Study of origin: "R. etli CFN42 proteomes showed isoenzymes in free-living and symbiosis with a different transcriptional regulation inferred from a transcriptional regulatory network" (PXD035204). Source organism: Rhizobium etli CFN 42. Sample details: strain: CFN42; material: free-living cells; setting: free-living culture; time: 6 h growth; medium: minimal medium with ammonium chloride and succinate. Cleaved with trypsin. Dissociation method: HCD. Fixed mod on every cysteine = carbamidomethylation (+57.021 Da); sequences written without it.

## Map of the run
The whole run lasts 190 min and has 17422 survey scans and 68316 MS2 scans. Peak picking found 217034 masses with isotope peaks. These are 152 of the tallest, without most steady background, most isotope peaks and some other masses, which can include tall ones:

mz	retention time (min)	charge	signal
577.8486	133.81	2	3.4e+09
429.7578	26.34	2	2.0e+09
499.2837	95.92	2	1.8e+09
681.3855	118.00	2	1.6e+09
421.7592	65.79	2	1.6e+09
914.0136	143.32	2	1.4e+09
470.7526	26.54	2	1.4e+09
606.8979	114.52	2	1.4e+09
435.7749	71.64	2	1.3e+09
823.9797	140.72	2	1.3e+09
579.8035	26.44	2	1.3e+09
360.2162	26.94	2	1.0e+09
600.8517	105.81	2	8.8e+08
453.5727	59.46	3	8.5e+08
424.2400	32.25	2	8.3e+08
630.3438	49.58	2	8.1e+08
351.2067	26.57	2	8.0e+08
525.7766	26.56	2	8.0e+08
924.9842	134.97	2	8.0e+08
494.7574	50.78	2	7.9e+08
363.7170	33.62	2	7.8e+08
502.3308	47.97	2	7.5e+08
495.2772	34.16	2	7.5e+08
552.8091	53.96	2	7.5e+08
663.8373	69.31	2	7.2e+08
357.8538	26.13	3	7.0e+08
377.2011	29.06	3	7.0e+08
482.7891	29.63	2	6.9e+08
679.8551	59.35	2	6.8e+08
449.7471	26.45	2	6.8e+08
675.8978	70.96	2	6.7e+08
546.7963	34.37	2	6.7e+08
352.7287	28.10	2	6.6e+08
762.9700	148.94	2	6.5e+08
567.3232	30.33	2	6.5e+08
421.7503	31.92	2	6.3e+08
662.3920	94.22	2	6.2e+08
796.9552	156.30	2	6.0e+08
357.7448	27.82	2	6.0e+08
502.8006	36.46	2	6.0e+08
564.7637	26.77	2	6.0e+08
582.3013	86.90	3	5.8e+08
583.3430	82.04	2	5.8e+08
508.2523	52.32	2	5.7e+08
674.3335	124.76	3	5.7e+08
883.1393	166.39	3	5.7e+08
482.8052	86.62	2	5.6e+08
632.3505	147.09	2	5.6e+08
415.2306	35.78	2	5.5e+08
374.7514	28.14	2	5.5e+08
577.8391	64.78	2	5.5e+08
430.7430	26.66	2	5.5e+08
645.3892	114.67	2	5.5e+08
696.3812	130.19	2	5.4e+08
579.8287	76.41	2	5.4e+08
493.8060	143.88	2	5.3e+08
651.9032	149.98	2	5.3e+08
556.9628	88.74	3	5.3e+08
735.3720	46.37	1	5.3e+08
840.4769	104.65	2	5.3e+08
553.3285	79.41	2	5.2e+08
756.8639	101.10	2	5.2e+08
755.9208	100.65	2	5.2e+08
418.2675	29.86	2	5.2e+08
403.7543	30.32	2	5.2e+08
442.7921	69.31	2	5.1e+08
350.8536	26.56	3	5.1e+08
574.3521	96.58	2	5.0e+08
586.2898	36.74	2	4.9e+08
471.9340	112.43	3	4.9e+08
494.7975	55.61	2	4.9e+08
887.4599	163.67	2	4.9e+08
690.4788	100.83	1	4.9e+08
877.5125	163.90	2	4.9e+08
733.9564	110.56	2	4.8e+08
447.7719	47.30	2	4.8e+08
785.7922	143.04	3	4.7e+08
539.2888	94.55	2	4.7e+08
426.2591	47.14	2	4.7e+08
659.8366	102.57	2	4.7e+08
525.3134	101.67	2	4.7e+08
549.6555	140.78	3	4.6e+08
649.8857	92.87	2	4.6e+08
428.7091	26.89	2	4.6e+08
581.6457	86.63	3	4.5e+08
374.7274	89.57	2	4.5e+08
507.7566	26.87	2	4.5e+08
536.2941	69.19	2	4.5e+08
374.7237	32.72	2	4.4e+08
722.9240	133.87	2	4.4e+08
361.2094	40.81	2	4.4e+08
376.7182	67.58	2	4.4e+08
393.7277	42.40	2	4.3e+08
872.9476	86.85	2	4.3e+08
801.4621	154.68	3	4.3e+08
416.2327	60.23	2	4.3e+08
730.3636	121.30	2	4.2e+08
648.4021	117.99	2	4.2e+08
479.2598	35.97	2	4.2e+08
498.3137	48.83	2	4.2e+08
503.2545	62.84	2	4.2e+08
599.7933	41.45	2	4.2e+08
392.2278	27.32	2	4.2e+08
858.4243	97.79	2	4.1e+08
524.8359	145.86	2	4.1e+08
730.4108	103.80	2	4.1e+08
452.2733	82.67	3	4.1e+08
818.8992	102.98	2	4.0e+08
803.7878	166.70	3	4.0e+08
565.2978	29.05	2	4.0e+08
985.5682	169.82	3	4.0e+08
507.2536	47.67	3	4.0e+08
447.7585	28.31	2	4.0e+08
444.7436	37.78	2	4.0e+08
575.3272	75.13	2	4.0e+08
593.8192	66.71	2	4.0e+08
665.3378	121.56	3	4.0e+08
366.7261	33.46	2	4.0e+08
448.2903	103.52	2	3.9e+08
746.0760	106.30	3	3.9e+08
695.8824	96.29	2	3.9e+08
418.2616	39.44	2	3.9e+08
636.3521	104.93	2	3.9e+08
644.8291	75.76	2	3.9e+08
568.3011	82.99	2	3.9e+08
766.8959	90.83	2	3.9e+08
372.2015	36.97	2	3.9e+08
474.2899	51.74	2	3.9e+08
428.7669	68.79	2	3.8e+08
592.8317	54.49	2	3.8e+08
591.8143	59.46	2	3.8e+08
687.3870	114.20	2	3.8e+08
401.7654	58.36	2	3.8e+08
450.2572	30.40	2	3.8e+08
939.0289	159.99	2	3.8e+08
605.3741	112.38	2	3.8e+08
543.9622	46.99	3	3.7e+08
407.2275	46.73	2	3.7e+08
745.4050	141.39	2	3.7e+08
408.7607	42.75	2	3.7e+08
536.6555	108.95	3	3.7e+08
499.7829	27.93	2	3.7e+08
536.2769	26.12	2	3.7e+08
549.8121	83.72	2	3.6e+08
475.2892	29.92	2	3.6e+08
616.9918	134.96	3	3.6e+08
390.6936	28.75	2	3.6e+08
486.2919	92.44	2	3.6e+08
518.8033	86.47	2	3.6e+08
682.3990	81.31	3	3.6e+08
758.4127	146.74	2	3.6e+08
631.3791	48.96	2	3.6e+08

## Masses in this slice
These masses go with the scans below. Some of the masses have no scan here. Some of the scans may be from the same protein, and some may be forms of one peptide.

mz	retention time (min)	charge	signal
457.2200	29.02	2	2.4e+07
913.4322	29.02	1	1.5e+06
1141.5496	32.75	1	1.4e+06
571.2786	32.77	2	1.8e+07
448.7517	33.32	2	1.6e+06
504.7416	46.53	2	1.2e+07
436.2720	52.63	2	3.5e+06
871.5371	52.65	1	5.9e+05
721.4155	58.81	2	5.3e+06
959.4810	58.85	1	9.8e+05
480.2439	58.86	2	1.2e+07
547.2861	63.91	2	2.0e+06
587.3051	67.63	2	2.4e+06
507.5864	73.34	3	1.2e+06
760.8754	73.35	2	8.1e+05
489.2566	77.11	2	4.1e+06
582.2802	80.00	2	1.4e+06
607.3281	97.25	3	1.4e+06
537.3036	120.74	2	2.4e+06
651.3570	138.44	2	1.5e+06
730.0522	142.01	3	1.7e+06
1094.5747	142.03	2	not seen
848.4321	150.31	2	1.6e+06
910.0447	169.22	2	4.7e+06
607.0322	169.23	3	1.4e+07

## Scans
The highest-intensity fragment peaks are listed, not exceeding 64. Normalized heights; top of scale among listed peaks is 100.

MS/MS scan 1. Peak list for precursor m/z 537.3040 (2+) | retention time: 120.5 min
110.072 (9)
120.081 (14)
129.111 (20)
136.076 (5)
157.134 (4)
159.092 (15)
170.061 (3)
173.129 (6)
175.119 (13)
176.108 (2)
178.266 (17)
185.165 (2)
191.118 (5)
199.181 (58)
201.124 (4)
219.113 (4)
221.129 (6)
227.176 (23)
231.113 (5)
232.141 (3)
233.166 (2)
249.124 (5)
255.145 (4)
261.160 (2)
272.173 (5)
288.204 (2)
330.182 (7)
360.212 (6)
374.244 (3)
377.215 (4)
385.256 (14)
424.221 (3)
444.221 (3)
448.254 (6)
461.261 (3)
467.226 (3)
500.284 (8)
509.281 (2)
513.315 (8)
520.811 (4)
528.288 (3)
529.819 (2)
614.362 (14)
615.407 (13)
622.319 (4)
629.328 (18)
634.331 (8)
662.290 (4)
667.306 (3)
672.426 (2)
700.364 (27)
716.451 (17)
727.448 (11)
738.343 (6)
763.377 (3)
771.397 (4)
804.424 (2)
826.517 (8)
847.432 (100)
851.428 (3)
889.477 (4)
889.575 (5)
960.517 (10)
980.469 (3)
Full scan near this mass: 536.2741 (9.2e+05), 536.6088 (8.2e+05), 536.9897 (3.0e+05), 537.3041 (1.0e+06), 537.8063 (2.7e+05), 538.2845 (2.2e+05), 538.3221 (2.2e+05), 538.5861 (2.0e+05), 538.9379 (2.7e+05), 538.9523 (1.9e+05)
Best hit: IIFAEDLPR
Match probability: 99%
Protein: 3-methylmercaptopropionyl-CoA ligase (matB, Q2KBQ4)
Fragment assignments: 120.081: Imm-F; 175.119: y1; 191.118: int. FA-CO; 199.181: a2; 219.113: int. FA; 227.176: b2; 233.166: int. IF-CO; 255.145: y2-NH3; 261.160: int. IF; 272.173: y2; 374.244: b3; 385.256: y3; 424.221: y7++; 500.284: y4; 629.328: y5; 700.364: y6; 847.432: y7; 960.517: y8

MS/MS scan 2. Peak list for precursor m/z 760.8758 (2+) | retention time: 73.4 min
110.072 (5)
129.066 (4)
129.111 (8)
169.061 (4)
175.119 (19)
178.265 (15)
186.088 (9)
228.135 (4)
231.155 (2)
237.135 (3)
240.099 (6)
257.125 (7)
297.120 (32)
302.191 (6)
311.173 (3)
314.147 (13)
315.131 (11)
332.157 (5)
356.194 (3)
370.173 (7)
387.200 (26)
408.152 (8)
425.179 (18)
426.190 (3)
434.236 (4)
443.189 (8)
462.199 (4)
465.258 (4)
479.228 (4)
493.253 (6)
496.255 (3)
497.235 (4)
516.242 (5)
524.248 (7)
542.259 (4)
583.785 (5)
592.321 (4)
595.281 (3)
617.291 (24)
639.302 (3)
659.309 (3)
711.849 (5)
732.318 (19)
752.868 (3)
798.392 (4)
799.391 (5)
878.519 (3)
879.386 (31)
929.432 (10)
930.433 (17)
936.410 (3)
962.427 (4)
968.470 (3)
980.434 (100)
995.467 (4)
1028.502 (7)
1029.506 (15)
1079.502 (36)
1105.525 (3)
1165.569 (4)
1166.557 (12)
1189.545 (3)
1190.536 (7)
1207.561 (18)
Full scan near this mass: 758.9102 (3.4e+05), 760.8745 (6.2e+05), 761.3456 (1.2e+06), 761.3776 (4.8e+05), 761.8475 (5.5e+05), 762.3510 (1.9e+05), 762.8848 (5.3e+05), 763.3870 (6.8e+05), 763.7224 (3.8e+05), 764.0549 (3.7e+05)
Best hit: VGAQHVMNAGYFAR
Match probability: 90%
Protein: Putative pyruvate, phosphate dikinase regulatory protein (RHE_CH00001, Q2KEA1) (or a close relative)
Fragment assignments: 110.072: Imm-H; 175.119: y1; 228.135: b3; 356.194: b4; 465.258: a5; 493.253: b5; 592.321: b6; 798.392: y7; 929.432: y8; 1028.502: y9; 1165.569: y10
Probable second peptide in the scan: EGQQVTFDTEPDR, 2+, precursor 761.35. Ions: 315.131: b3; 387.200: y3; 443.189: b4; 516.242: y4; 542.259: b5; 617.291: y5; 732.318: y6; 879.386: y7; 980.434: y8; 1079.502: y9; 1207.561: y10

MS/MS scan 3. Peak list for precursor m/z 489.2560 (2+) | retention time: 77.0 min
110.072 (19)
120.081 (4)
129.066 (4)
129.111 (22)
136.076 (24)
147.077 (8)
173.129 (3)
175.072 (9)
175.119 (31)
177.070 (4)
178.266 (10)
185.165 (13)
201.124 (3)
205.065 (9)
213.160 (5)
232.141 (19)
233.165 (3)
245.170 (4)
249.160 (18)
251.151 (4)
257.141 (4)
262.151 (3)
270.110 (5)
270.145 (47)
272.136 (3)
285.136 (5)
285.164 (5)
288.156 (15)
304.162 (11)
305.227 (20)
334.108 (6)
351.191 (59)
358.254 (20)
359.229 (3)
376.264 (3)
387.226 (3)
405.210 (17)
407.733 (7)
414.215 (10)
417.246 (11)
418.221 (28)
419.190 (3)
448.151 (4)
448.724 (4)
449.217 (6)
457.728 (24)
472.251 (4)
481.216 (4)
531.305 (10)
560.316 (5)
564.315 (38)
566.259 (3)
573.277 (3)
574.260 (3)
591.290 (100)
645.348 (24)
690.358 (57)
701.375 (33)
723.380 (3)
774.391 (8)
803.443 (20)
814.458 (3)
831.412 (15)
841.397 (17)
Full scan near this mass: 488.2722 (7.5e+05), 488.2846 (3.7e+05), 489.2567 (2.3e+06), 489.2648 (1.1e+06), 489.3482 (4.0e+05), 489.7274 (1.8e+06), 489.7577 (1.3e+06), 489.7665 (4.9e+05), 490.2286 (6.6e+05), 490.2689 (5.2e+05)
Best hit: SSLVWTER
Match probability: 99%
Protein: Probable FAD-dependent monooxygenase protein (RHE_CH03976, Q2K365)
Fragment assignments: 147.077: a2; 175.072: b2; 175.119: y1; 270.145: b3-H2O; 288.156: b3; 304.162: y2; 359.229: a4; 387.226: b4; 405.210: y3; 573.277: y4-H2O; 574.260: y4-NH3; 591.290: y4; 690.358: y5; 803.443: y6
Probable second peptide in the scan: YLHFLER, 2+, precursor 489.26. Ions: 414.215: b3; 417.246: y3; 564.315: y4; 701.375: y5; 814.458: y6

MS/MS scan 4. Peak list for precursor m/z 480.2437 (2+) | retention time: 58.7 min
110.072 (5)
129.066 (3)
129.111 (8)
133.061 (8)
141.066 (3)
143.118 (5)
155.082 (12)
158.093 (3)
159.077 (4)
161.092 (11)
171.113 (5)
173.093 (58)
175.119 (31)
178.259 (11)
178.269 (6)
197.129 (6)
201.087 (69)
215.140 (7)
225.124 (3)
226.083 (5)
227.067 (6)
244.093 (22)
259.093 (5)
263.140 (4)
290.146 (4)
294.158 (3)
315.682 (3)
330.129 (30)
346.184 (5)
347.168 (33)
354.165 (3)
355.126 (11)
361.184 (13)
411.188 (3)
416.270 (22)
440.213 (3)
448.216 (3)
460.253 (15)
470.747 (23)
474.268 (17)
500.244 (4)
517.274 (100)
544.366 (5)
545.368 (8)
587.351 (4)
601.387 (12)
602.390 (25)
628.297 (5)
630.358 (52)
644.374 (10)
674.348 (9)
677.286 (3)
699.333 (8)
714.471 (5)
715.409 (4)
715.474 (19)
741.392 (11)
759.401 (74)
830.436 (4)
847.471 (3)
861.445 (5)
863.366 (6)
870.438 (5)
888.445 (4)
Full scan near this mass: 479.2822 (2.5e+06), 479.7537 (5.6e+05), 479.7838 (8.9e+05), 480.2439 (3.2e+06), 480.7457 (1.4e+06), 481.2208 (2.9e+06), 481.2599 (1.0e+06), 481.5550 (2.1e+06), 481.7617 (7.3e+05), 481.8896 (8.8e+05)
Best hit: AEELGLGDR
Match probability: 99%
Protein: prephenate dehydrogenase (tyrC, Q2K3M9)
Fragment assignments: 143.118: int. LG-CO; 158.093: y1-NH3; 171.113: int. LG; 173.093: a2; 175.119: y1; 201.087: b2; 259.093: int. EE; 290.146: y2; 315.682: y6++; 330.129: b3; 347.168: y3; 460.253: y4; 517.274: y5; 630.358: y6; 741.392: y7-H2O; 759.401: y7; 870.438: y8-H2O; 888.445: y8

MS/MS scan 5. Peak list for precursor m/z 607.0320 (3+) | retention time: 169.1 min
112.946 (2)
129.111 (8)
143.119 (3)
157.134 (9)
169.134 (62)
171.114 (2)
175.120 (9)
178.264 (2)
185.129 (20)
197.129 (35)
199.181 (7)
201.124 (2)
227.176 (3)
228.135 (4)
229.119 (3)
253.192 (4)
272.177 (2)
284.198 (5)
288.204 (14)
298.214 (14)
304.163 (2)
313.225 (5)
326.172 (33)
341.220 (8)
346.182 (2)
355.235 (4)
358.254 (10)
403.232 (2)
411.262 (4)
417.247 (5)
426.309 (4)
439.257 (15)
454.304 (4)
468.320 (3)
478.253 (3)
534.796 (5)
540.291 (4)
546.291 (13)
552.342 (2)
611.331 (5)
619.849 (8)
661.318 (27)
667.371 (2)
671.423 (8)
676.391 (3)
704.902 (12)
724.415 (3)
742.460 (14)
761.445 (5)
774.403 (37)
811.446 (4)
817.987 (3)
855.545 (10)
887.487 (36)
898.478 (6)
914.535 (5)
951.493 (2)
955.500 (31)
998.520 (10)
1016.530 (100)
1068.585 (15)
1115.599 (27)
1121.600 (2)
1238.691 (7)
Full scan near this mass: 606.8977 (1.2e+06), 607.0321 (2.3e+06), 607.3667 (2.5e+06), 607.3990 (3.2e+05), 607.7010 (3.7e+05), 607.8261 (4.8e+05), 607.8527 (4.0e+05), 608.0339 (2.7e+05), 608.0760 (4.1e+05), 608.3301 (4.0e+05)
Best hit: IALIGIGLIGSSLAHDIR
Match probability: 99%
Protein: prephenate dehydrogenase (tyrC, Q2K3M9)
Fragment assignments: 157.134: a2; 175.120: y1; 185.129: b2; 228.135: int. GIG; 284.198: int. LIG; 288.204: y2; 298.214: b3; 341.220: int. IGIG; 355.235: int. ALIG; 403.232: y3; 468.320: b5; 478.253: y9++; 534.796: y10++; 540.291: y4; 611.331: y5; 619.849: y12++; 676.391: y13++; 704.902: y14++; 724.415: y6; 761.445: y15++; 811.446: y7; 817.987: y16++; 898.478: y8; 955.500: y9; 1068.585: y10; 1238.691: y12

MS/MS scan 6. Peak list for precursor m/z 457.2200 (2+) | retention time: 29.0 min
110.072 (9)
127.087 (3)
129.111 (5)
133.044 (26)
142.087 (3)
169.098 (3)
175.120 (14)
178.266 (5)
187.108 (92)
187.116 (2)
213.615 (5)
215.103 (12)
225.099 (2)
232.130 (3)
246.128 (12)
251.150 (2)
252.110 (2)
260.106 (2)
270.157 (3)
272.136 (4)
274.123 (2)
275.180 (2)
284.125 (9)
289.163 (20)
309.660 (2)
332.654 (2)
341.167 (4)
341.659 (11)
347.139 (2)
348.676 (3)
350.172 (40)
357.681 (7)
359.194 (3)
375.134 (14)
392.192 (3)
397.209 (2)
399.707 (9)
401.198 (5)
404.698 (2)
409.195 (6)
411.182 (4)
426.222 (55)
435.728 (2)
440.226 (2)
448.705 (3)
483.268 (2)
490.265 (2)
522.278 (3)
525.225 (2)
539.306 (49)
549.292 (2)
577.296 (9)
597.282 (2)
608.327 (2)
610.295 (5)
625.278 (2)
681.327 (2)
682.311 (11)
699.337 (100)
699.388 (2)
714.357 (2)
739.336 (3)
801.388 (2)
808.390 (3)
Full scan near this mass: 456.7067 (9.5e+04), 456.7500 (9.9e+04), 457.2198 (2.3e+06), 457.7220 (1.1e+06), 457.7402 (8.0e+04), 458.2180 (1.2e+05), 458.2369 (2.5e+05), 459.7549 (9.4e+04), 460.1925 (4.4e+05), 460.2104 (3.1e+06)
Best hit: DVCLHNR
Match probability: 99%
Protein: prephenate dehydrogenase (tyrC, Q2K3M9)
Fragment assignments: 110.072: Imm-H; 133.044: Imm-C(cam); 175.120: y1; 187.108: a2; 215.103: b2; 246.128: int. CL-CO; 251.150: int. LH; 252.110: int. HN; 260.106: int. VC; 270.157: y4++; 272.136: y2-NH3; 274.123: int. CL; 289.163: y2; 341.659: y5-NH3++; 347.139: a3; 350.172: y5++; 375.134: b3; 399.707: y6++; 409.195: y3-NH3; 411.182: int. CLH; 426.222: y3; 448.705: precursor-NH3++; 522.278: y4-NH3; 525.225: int. CLHN; 539.306: y4; 597.282: a5; 625.278: b5; 682.311: y5-NH3; 699.337: y5

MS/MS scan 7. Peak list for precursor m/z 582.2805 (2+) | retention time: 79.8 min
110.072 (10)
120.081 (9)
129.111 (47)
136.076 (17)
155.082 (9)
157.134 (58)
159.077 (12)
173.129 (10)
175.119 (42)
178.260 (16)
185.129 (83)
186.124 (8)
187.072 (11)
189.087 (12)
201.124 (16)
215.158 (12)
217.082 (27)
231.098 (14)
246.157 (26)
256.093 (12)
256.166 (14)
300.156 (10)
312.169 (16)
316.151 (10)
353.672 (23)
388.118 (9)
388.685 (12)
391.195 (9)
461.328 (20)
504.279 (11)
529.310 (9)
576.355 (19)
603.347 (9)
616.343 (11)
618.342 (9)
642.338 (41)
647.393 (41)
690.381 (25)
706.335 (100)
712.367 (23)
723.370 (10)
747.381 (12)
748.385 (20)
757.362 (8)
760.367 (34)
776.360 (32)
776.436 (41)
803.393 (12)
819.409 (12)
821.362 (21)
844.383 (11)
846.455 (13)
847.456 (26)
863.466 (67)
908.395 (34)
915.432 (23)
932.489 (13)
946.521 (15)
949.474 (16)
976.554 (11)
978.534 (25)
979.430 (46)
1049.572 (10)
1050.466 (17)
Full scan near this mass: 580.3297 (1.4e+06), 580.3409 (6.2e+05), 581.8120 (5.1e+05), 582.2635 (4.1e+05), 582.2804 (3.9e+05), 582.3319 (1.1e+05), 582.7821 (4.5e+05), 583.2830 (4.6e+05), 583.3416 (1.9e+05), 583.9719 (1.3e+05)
Best hit: LAASDPTM(+15.99)WR
Match probability: 98%
Protein: prephenate dehydrogenase (tyrC, Q2K3M9)
Fragment assignments: 157.134: a2; 175.119: y1; 185.129: b2; 256.166: b3; 353.672: y5++; 642.338: y5-CH4SO; 706.335: y5; 757.362: y6-CH4SO; 821.362: y6; 908.395: y7; 915.432: y8-CH4SO; 979.430: y8; 1050.466: y9

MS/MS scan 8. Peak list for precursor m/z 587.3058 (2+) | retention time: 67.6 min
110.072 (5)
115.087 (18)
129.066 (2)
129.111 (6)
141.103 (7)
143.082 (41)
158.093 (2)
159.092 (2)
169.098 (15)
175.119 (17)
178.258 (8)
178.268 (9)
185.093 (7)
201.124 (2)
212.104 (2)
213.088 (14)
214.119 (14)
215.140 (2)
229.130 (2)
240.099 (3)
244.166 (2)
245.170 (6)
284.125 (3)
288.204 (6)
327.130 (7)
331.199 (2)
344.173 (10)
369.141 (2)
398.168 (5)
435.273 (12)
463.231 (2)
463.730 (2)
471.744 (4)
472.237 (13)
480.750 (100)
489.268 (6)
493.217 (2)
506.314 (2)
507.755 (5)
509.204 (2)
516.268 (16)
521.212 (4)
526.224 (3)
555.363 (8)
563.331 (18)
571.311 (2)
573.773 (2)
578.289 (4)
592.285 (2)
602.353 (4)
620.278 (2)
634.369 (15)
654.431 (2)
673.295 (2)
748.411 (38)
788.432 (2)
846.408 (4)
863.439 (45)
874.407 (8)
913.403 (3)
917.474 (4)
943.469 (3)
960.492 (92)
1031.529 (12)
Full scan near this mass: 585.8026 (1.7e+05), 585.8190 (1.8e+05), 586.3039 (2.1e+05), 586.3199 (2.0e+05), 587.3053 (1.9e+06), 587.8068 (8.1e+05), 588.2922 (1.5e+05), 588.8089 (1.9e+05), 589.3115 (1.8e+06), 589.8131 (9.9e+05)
Best hit: AAAPDNAQFIR
Match probability: 99%
Protein: 3-methylmercaptopropionyl-CoA ligase (matB, Q2KBQ4)
Fragment assignments: 115.087: a2; 141.103: int. AP-CO; 143.082: b2; 158.093: y1-NH3; 169.098: int. AP; 175.119: y1; 185.093: int. PD-CO; 213.088: int. PD; 214.119: b3; 284.125: int. APD; 288.204: y2; 327.130: int. PDN; 398.168: int. APDN; 435.273: y3; 471.744: y8-H2O++; 472.237: y8-NH3++; 480.750: y8++; 507.755: y9-NH3++; 516.268: y9++; 526.224: int. PDNAQ; 563.331: y4; 634.369: y5; 673.295: int. PDNAQF; 748.411: y6; 846.408: y7-NH3; 863.439: y7; 943.469: y8-NH3; 960.492: y8; 1031.529: y9

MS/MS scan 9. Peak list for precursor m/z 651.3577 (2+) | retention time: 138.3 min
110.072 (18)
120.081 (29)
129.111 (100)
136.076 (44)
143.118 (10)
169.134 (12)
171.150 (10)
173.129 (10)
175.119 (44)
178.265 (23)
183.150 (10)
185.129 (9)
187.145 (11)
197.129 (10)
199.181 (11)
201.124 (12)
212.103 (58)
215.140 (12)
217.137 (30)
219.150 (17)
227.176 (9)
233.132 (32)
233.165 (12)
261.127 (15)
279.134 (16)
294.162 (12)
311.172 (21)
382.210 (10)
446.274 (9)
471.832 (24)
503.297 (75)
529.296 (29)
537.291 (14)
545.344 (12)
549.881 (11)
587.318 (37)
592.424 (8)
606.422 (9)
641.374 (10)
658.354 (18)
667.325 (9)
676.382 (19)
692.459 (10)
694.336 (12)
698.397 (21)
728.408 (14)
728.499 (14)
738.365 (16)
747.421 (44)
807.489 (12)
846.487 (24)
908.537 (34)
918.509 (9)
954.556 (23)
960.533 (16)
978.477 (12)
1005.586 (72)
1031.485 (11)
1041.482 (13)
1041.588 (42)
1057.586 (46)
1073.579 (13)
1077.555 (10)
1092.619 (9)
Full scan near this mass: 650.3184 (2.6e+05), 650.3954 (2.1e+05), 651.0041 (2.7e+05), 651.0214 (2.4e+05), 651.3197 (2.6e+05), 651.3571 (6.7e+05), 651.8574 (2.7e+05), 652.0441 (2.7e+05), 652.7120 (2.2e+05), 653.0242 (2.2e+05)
Best hit: MIPNVAMVSALR
Match probability: 99%
Protein: Probable FAD-dependent monooxygenase protein (RHE_CH03976, Q2K365)
Fragment assignments: 175.119: y1; 217.137: a2; 311.172: int. PNV; 382.210: int. PNVA; 446.274: y4; 529.296: y10++; 537.291: b5-H2O; 545.344: y5; 676.382: y6; 747.421: y7; 846.487: y8; 960.533: y9; 1057.586: y10

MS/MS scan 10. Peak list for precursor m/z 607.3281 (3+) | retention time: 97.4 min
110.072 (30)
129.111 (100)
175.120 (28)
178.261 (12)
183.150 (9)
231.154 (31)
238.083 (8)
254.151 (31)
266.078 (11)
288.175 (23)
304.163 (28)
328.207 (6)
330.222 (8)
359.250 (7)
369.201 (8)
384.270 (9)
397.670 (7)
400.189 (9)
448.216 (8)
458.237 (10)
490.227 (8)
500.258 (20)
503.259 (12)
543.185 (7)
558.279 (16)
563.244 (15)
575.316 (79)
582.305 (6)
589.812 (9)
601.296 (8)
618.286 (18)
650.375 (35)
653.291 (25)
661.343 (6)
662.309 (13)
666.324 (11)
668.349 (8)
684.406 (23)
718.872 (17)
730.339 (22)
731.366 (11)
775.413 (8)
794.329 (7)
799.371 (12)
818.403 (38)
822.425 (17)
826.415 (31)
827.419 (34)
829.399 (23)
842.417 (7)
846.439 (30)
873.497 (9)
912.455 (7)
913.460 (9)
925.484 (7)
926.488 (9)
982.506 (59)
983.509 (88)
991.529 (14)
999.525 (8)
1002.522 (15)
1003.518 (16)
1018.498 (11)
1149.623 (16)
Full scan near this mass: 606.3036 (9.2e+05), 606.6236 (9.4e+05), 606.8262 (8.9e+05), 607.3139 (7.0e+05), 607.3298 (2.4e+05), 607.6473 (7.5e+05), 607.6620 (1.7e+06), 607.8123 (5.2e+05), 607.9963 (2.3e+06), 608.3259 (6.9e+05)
Best hit: unidentified

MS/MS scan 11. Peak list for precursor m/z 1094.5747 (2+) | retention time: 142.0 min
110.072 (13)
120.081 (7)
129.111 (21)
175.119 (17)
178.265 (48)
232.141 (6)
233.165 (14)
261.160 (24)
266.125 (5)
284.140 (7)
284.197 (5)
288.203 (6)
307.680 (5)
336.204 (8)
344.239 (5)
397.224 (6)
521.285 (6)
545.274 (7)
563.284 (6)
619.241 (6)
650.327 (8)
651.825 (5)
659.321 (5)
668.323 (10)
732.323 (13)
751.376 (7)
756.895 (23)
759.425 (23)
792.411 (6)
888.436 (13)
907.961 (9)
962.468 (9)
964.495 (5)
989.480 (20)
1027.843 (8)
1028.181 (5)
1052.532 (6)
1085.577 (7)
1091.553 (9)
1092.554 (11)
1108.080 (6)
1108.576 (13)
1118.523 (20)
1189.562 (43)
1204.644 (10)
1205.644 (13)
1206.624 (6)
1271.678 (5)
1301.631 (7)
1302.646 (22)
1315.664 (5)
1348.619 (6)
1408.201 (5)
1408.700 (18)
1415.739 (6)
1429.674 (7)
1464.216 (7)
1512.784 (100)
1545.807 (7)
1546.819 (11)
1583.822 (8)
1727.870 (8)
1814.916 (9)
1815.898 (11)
Best hit: LFISGSAPLLAETHTEFQAR
Match probability: 99%
Protein: 3-methylmercaptopropionyl-CoA ligase (matB, Q2KBQ4)
Fragment assignments: 110.072: Imm-H; 120.081: Imm-F; 175.119: y1; 233.165: a2; 261.160: b2; 521.285: y4; 650.327: y5; 651.825: y11++; 751.376: y6; 756.895: y13++; 792.411: y14++; 888.436: y7; 964.495: y18++; 989.480: y8; 1085.577: precursor-H2O++; 1118.523: y9; 1189.562: y10; 1302.646: y11; 1415.739: y12; 1512.784: y13; 1583.822: y14; 1727.870: y16

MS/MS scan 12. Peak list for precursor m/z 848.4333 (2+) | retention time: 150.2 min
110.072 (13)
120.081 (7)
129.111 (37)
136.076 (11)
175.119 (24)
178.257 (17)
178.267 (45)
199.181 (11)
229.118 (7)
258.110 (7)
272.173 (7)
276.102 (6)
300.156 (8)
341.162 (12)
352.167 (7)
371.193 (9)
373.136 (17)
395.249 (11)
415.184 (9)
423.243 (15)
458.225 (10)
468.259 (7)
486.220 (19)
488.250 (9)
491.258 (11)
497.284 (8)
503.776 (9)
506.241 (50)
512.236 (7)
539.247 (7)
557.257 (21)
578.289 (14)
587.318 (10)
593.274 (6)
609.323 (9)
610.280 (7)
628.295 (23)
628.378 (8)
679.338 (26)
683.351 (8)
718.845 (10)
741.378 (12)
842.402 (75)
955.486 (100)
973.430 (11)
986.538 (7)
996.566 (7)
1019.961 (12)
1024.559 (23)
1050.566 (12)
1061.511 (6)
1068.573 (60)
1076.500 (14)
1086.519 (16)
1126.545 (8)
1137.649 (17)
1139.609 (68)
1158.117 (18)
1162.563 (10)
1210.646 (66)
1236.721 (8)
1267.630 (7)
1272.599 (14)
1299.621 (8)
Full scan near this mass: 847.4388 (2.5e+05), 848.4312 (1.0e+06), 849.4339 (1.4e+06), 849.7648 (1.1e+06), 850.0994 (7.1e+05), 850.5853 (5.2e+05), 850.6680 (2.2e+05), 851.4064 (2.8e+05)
Best hit: AADDLAAILYTSGTTGR
Match probability: 99%
Protein: 3-methylmercaptopropionyl-CoA ligase (matB, Q2KBQ4)
Fragment assignments: 136.076: Imm-Y; 175.119: y1; 229.118: int. DL; 258.110: b3; 300.156: int. DLA; 371.193: int. DLAA; 373.136: b4; 415.184: int. ADDL; 458.225: a5; 486.220: b5; 491.258: y5; 539.247: b6-H2O; 557.257: b6; 578.289: y6; 610.280: b7-H2O; 628.295: b7; 679.338: y7; 741.378: b8; 842.402: y8; 955.486: y9; 1050.566: y10-H2O; 1068.573: y10; 1139.609: y11; 1210.646: y12

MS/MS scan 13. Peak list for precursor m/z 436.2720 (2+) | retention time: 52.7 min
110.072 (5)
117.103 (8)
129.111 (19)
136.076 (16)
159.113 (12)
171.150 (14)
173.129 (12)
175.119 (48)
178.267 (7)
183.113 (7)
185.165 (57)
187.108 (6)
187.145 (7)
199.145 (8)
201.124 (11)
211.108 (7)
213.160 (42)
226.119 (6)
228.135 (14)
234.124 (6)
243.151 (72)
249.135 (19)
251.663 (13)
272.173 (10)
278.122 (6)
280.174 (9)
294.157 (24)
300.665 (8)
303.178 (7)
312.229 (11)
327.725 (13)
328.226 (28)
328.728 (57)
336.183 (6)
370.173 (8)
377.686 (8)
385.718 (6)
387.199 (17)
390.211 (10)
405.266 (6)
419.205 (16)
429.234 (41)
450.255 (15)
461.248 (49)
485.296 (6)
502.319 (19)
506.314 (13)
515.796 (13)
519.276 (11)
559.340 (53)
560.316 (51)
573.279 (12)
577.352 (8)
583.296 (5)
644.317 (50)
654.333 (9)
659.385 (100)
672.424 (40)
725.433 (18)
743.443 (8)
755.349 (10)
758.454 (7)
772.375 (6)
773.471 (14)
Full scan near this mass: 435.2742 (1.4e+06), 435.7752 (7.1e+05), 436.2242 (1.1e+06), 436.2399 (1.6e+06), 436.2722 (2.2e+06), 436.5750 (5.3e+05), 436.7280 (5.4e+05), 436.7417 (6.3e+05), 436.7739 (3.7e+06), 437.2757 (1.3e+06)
Best hit: LVVVASGAR
Match probability: 99%
Protein: 3-methylmercaptopropionyl-CoA ligase (matB, Q2KBQ4)
Fragment assignments: 175.119: y1; 185.165: a2; 213.160: b2; 303.178: y3; 312.229: b3; 390.211: y4; 461.248: y5; 560.316: y6; 659.385: y7; 758.454: y8

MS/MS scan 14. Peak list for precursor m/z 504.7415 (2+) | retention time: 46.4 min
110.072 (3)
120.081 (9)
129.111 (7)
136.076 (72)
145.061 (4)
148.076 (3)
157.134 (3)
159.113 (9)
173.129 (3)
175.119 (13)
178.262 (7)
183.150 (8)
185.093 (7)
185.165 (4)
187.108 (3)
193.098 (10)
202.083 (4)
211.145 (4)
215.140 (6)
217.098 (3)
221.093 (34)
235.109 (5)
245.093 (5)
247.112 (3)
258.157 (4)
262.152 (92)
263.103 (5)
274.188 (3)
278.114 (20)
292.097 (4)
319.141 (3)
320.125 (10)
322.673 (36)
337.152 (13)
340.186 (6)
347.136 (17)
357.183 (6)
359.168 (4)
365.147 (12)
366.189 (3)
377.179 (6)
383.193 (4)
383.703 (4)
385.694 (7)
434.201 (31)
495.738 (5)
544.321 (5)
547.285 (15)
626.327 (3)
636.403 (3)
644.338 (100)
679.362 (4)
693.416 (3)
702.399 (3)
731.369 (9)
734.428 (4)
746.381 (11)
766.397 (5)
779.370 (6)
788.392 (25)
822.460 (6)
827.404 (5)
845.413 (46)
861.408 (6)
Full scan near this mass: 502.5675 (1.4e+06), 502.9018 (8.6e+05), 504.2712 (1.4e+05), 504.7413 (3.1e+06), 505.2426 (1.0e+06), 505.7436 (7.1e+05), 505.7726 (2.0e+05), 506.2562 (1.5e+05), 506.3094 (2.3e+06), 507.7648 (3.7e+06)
Best hit: FDSDGNVVR
Match probability: 75%
Lower-ranked matches: anything else 25%
Protein: histidine kinase (RHE_PE00175, Q2K0G6), if the peptide is right
Fragment assignments: 120.081: Imm-F; 175.119: y1; 235.109: a2; 245.093: b2-H2O; 263.103: b2; 274.188: y2; 495.738: precursor-H2O++; 544.321: y5; 746.381: y7; 861.408: y8

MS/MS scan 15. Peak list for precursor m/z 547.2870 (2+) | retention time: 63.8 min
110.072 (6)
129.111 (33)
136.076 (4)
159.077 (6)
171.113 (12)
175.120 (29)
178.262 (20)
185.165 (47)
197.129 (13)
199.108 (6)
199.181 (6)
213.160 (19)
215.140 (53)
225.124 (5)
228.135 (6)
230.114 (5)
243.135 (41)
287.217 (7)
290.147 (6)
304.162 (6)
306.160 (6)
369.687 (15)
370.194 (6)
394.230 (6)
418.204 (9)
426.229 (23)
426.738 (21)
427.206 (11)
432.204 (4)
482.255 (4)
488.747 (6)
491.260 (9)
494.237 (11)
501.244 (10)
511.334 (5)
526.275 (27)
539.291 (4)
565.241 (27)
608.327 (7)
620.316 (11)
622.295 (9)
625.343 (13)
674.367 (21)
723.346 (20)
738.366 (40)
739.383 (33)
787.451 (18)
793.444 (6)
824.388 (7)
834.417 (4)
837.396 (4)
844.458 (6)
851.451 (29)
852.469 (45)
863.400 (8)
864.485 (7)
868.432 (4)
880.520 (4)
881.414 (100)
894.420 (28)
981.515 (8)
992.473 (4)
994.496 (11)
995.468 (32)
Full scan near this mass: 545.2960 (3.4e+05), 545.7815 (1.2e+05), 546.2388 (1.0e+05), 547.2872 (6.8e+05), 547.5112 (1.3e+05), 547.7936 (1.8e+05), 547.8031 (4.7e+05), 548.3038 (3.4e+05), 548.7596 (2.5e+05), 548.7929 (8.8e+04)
Best hit: VLGTTQGFDR
Match probability: 99%
Protein: Putative pyruvate, phosphate dikinase regulatory protein (RHE_CH00001, Q2KEA1)
Fragment assignments: 175.120: y1; 185.165: a2; 213.160: b2; 290.147: y2; 432.204: y8-H2O++; 488.747: y9-H2O++; 494.237: y4; 622.295: y5; 723.346: y6; 824.388: y7; 863.400: y8-H2O; 881.414: y8; 994.496: y9
Probable second peptide in the scan: LELNVVHDR, 2+, precursor 547.80. Ions: 243.135: b2; 427.206: y3; 526.275: y4; 625.343: y5; 739.383: y6; 852.469: y7; 981.515: y8

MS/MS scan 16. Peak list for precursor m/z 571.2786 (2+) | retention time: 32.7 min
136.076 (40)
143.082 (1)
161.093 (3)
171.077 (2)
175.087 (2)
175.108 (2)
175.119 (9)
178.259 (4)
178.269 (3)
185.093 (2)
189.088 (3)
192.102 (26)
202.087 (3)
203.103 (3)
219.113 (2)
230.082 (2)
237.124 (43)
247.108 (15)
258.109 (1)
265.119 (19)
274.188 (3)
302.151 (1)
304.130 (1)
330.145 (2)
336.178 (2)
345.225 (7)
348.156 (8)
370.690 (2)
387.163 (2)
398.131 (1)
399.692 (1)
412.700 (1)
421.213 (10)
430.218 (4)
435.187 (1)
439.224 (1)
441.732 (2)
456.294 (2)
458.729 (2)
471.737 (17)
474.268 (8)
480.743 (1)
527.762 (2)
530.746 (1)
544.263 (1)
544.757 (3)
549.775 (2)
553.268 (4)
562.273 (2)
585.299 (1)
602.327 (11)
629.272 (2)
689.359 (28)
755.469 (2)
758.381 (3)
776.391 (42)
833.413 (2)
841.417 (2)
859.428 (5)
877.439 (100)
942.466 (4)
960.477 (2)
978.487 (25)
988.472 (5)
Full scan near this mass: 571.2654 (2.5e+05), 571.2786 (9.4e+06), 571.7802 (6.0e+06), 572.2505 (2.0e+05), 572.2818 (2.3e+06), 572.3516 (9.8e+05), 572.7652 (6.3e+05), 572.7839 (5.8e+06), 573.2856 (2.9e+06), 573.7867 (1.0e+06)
Best hit: YTTSSQEAVR
Match probability: 99%
Protein: prephenate dehydrogenase (tyrC, Q2K3M9)
Fragment assignments: 136.076: Imm-Y; 161.093: int. TS-CO; 171.077: int. TS-H2O; 175.108: int. TT-CO; 175.119: y1; 185.093: int. TT-H2O; 189.088: int. TS; 203.103: int. TT; 237.124: a2; 247.108: b2-H2O; 258.109: int. QE; 265.119: b2; 274.188: y2; 336.178: y6-H2O++; 345.225: y3; 348.156: b3-H2O; 430.218: y8-H2O++; 435.187: b4-H2O; 439.224: y8++; 474.268: y4; 480.743: y9-H2O++; 562.273: precursor-H2O++; 585.299: y5-NH3; 602.327: y5; 689.359: y6; 758.381: y7-H2O; 776.391: y7; 859.428: y8-H2O; 877.439: y8; 960.477: y9-H2O; 978.487: y9

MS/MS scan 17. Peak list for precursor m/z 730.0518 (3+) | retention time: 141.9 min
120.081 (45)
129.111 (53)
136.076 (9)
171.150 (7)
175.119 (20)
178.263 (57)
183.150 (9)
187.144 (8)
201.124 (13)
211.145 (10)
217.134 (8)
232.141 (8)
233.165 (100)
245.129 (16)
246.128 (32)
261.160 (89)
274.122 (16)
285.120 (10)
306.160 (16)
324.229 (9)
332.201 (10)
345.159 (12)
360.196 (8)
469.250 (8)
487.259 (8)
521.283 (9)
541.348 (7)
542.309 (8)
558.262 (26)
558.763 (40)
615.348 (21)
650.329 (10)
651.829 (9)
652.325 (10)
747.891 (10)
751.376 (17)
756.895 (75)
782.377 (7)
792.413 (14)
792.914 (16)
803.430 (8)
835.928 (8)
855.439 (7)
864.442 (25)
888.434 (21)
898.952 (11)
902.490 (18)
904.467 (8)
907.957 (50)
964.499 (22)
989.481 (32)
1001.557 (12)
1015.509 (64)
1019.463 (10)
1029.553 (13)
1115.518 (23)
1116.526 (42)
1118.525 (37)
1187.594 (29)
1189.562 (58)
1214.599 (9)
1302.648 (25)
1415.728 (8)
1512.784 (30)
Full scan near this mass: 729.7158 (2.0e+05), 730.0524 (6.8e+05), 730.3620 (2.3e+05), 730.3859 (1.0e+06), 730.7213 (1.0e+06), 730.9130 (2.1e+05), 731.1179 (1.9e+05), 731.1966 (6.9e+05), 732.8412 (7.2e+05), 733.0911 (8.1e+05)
Same neutral mass as scan 11, in a different charge state and at about the same time. Shared peaks include scan 11's y10, y11, y11++, y12, y13, y13++, y14++ and y18++.
Best hit: LFISGSAPLLAETHTEFQAR
Match probability: 99%
Protein: 3-methylmercaptopropionyl-CoA ligase (matB, Q2KBQ4)
Fragment assignments: 120.081: Imm-F; 175.119: y1; 183.150: int. PL-CO; 201.124: int. IS; 211.145: int. PL; 233.165: a2; 261.160: b2; 324.229: int. PLL; 521.283: y4; 650.329: y5; 651.829: y11++; 652.325: y11++ iso1; 747.891: y13-H2O++; 751.376: y6; 756.895: y13++; 792.413: y14++; 792.914: y14++ iso1; 835.928: y15++; 855.439: y16-H2O++; 864.442: y16++; 888.434: y7; 964.499: y18++; 989.481: y8; 1118.525: y9; 1189.562: y10; 1302.648: y11; 1415.728: y12; 1512.784: y13

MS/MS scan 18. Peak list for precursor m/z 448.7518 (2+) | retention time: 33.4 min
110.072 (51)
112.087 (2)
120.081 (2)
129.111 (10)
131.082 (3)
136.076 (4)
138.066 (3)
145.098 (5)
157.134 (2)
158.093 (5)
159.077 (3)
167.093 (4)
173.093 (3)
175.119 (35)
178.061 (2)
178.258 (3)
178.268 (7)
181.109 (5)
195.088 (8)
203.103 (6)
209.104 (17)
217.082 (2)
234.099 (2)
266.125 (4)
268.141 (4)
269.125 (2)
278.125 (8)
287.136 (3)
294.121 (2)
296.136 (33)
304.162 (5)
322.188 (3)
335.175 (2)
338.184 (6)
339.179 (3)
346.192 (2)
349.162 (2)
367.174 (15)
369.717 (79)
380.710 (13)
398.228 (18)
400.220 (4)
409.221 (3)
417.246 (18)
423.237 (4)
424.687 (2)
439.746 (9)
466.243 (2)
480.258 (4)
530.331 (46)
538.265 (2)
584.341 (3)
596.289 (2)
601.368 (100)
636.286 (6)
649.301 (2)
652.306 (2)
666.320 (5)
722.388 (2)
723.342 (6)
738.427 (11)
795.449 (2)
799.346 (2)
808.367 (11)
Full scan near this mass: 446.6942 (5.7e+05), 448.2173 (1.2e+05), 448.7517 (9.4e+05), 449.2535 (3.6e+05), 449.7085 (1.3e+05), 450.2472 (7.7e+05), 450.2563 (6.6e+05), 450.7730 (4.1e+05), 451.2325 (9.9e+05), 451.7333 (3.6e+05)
Best hit: TGHAILER
Match probability: 99%
Protein: 3-methylmercaptopropionyl-CoA ligase (matB, Q2KBQ4)
Fragment assignments: 110.072: Imm-H; 112.087: Imm-R-NH3; 131.082: a2; 158.093: y1-NH3; 159.077: b2; 167.093: int. GH-CO; 175.119: y1; 181.109: int. HA-CO; 195.088: int. GH; 209.104: int. HA; 266.125: int. GHA; 268.141: a3; 278.125: b3-H2O; 287.136: y2-NH3; 296.136: b3; 304.162: y2; 322.188: int. HAI; 339.179: a4; 349.162: b4-H2O; 367.174: b4; 369.717: y6++; 398.228: y7++; 400.220: y3-NH3; 417.246: y3; 439.746: precursor-H2O++; 480.258: b5; 530.331: y4; 584.341: y5-NH3; 601.368: y5; 722.388: b7; 738.427: y6; 795.449: y7

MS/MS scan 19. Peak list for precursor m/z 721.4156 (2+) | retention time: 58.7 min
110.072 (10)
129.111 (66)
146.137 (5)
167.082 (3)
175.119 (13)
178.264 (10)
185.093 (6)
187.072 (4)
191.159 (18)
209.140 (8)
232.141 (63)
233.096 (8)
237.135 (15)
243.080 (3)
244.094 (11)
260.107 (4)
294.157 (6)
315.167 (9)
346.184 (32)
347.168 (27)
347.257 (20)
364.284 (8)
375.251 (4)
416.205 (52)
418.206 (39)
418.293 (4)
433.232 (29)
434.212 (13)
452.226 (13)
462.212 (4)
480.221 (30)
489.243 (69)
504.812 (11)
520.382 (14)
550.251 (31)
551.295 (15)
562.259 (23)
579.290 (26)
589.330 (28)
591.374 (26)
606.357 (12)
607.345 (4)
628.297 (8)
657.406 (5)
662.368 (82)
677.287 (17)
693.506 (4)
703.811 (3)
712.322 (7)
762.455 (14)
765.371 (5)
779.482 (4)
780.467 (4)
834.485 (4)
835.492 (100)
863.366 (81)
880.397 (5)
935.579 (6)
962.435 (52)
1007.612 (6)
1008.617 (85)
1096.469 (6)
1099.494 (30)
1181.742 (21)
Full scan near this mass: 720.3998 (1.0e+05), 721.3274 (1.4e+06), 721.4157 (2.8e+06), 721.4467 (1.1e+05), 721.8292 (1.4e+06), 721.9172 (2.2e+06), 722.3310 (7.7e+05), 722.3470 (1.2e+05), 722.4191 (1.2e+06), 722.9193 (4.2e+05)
Best hit: unknown

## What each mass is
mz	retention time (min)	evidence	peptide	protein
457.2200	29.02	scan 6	DVCLHNR	tyrC
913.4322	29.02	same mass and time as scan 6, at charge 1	DVCLHNR	tyrC
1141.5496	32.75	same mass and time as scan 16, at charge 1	YTTSSQEAVR	tyrC
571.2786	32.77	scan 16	YTTSSQEAVR	tyrC
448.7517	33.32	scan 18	TGHAILER	matB
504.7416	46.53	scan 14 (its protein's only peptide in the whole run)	FDSDGNVVR (uncertain)	histidine kinase (Q2K0G6), if the peptide is right (rests on one peptide)
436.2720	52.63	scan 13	LVVVASGAR	matB
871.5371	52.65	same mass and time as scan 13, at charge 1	LVVVASGAR	matB
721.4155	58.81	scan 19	not assigned	-
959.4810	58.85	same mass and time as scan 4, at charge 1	AEELGLGDR	tyrC
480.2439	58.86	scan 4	AEELGLGDR	tyrC
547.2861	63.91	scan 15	VLGTTQGFDR	RHE_CH00001
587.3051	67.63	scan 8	AAAPDNAQFIR	matB
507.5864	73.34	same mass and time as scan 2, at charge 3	VGAQHVMNAGYFAR	RHE_CH00001 (or a close relative)
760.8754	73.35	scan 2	VGAQHVMNAGYFAR	RHE_CH00001 (or a close relative)
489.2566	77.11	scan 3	SSLVWTER	Probable FAD-dependent monooxygenase protein (Q2K365)
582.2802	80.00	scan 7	LAASDPTM(+15.99)WR	tyrC
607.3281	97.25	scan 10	not assigned	-
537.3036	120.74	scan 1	IIFAEDLPR	matB
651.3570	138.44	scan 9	MIPNVAMVSALR	Probable FAD-dependent monooxygenase protein (Q2K365)
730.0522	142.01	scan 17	LFISGSAPLLAETHTEFQAR	matB
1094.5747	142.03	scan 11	LFISGSAPLLAETHTEFQAR	matB
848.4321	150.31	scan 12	AADDLAAILYTSGTTGR	matB
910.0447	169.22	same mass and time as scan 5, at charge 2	IALIGIGLIGSSLAHDIR	tyrC
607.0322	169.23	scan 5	IALIGIGLIGSSLAHDIR	tyrC

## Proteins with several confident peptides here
- Scans 1, 8, 11, 12, 13, 17 and 18: 6 peptides of 3-methylmercaptopropionyl-CoA ligase (matB, Q2KBQ4). These scans cover residues 3-13, 94-102, 144-160, 263-290 and 466-474 of its 496 residues.
- Scans 2 and 15: 2 peptides of Putative pyruvate, phosphate dikinase regulatory protein (RHE_CH00001, Q2KEA1). These scans cover residues 112-125 and 214-223 of its 273 residues. 1 of the peptides could also come from a close relative.
- Scans 3 and 9: 2 peptides of Probable FAD-dependent monooxygenase protein (RHE_CH03976, Q2K365). These scans cover residues 107-118 and 221-228 of its 404 residues.
- Scans 4, 5, 6, 7 and 16: 5 peptides of prephenate dehydrogenase (tyrC, Q2K3M9). These scans cover residues 8-25, 46-64 and 228-244 of its 308 residues.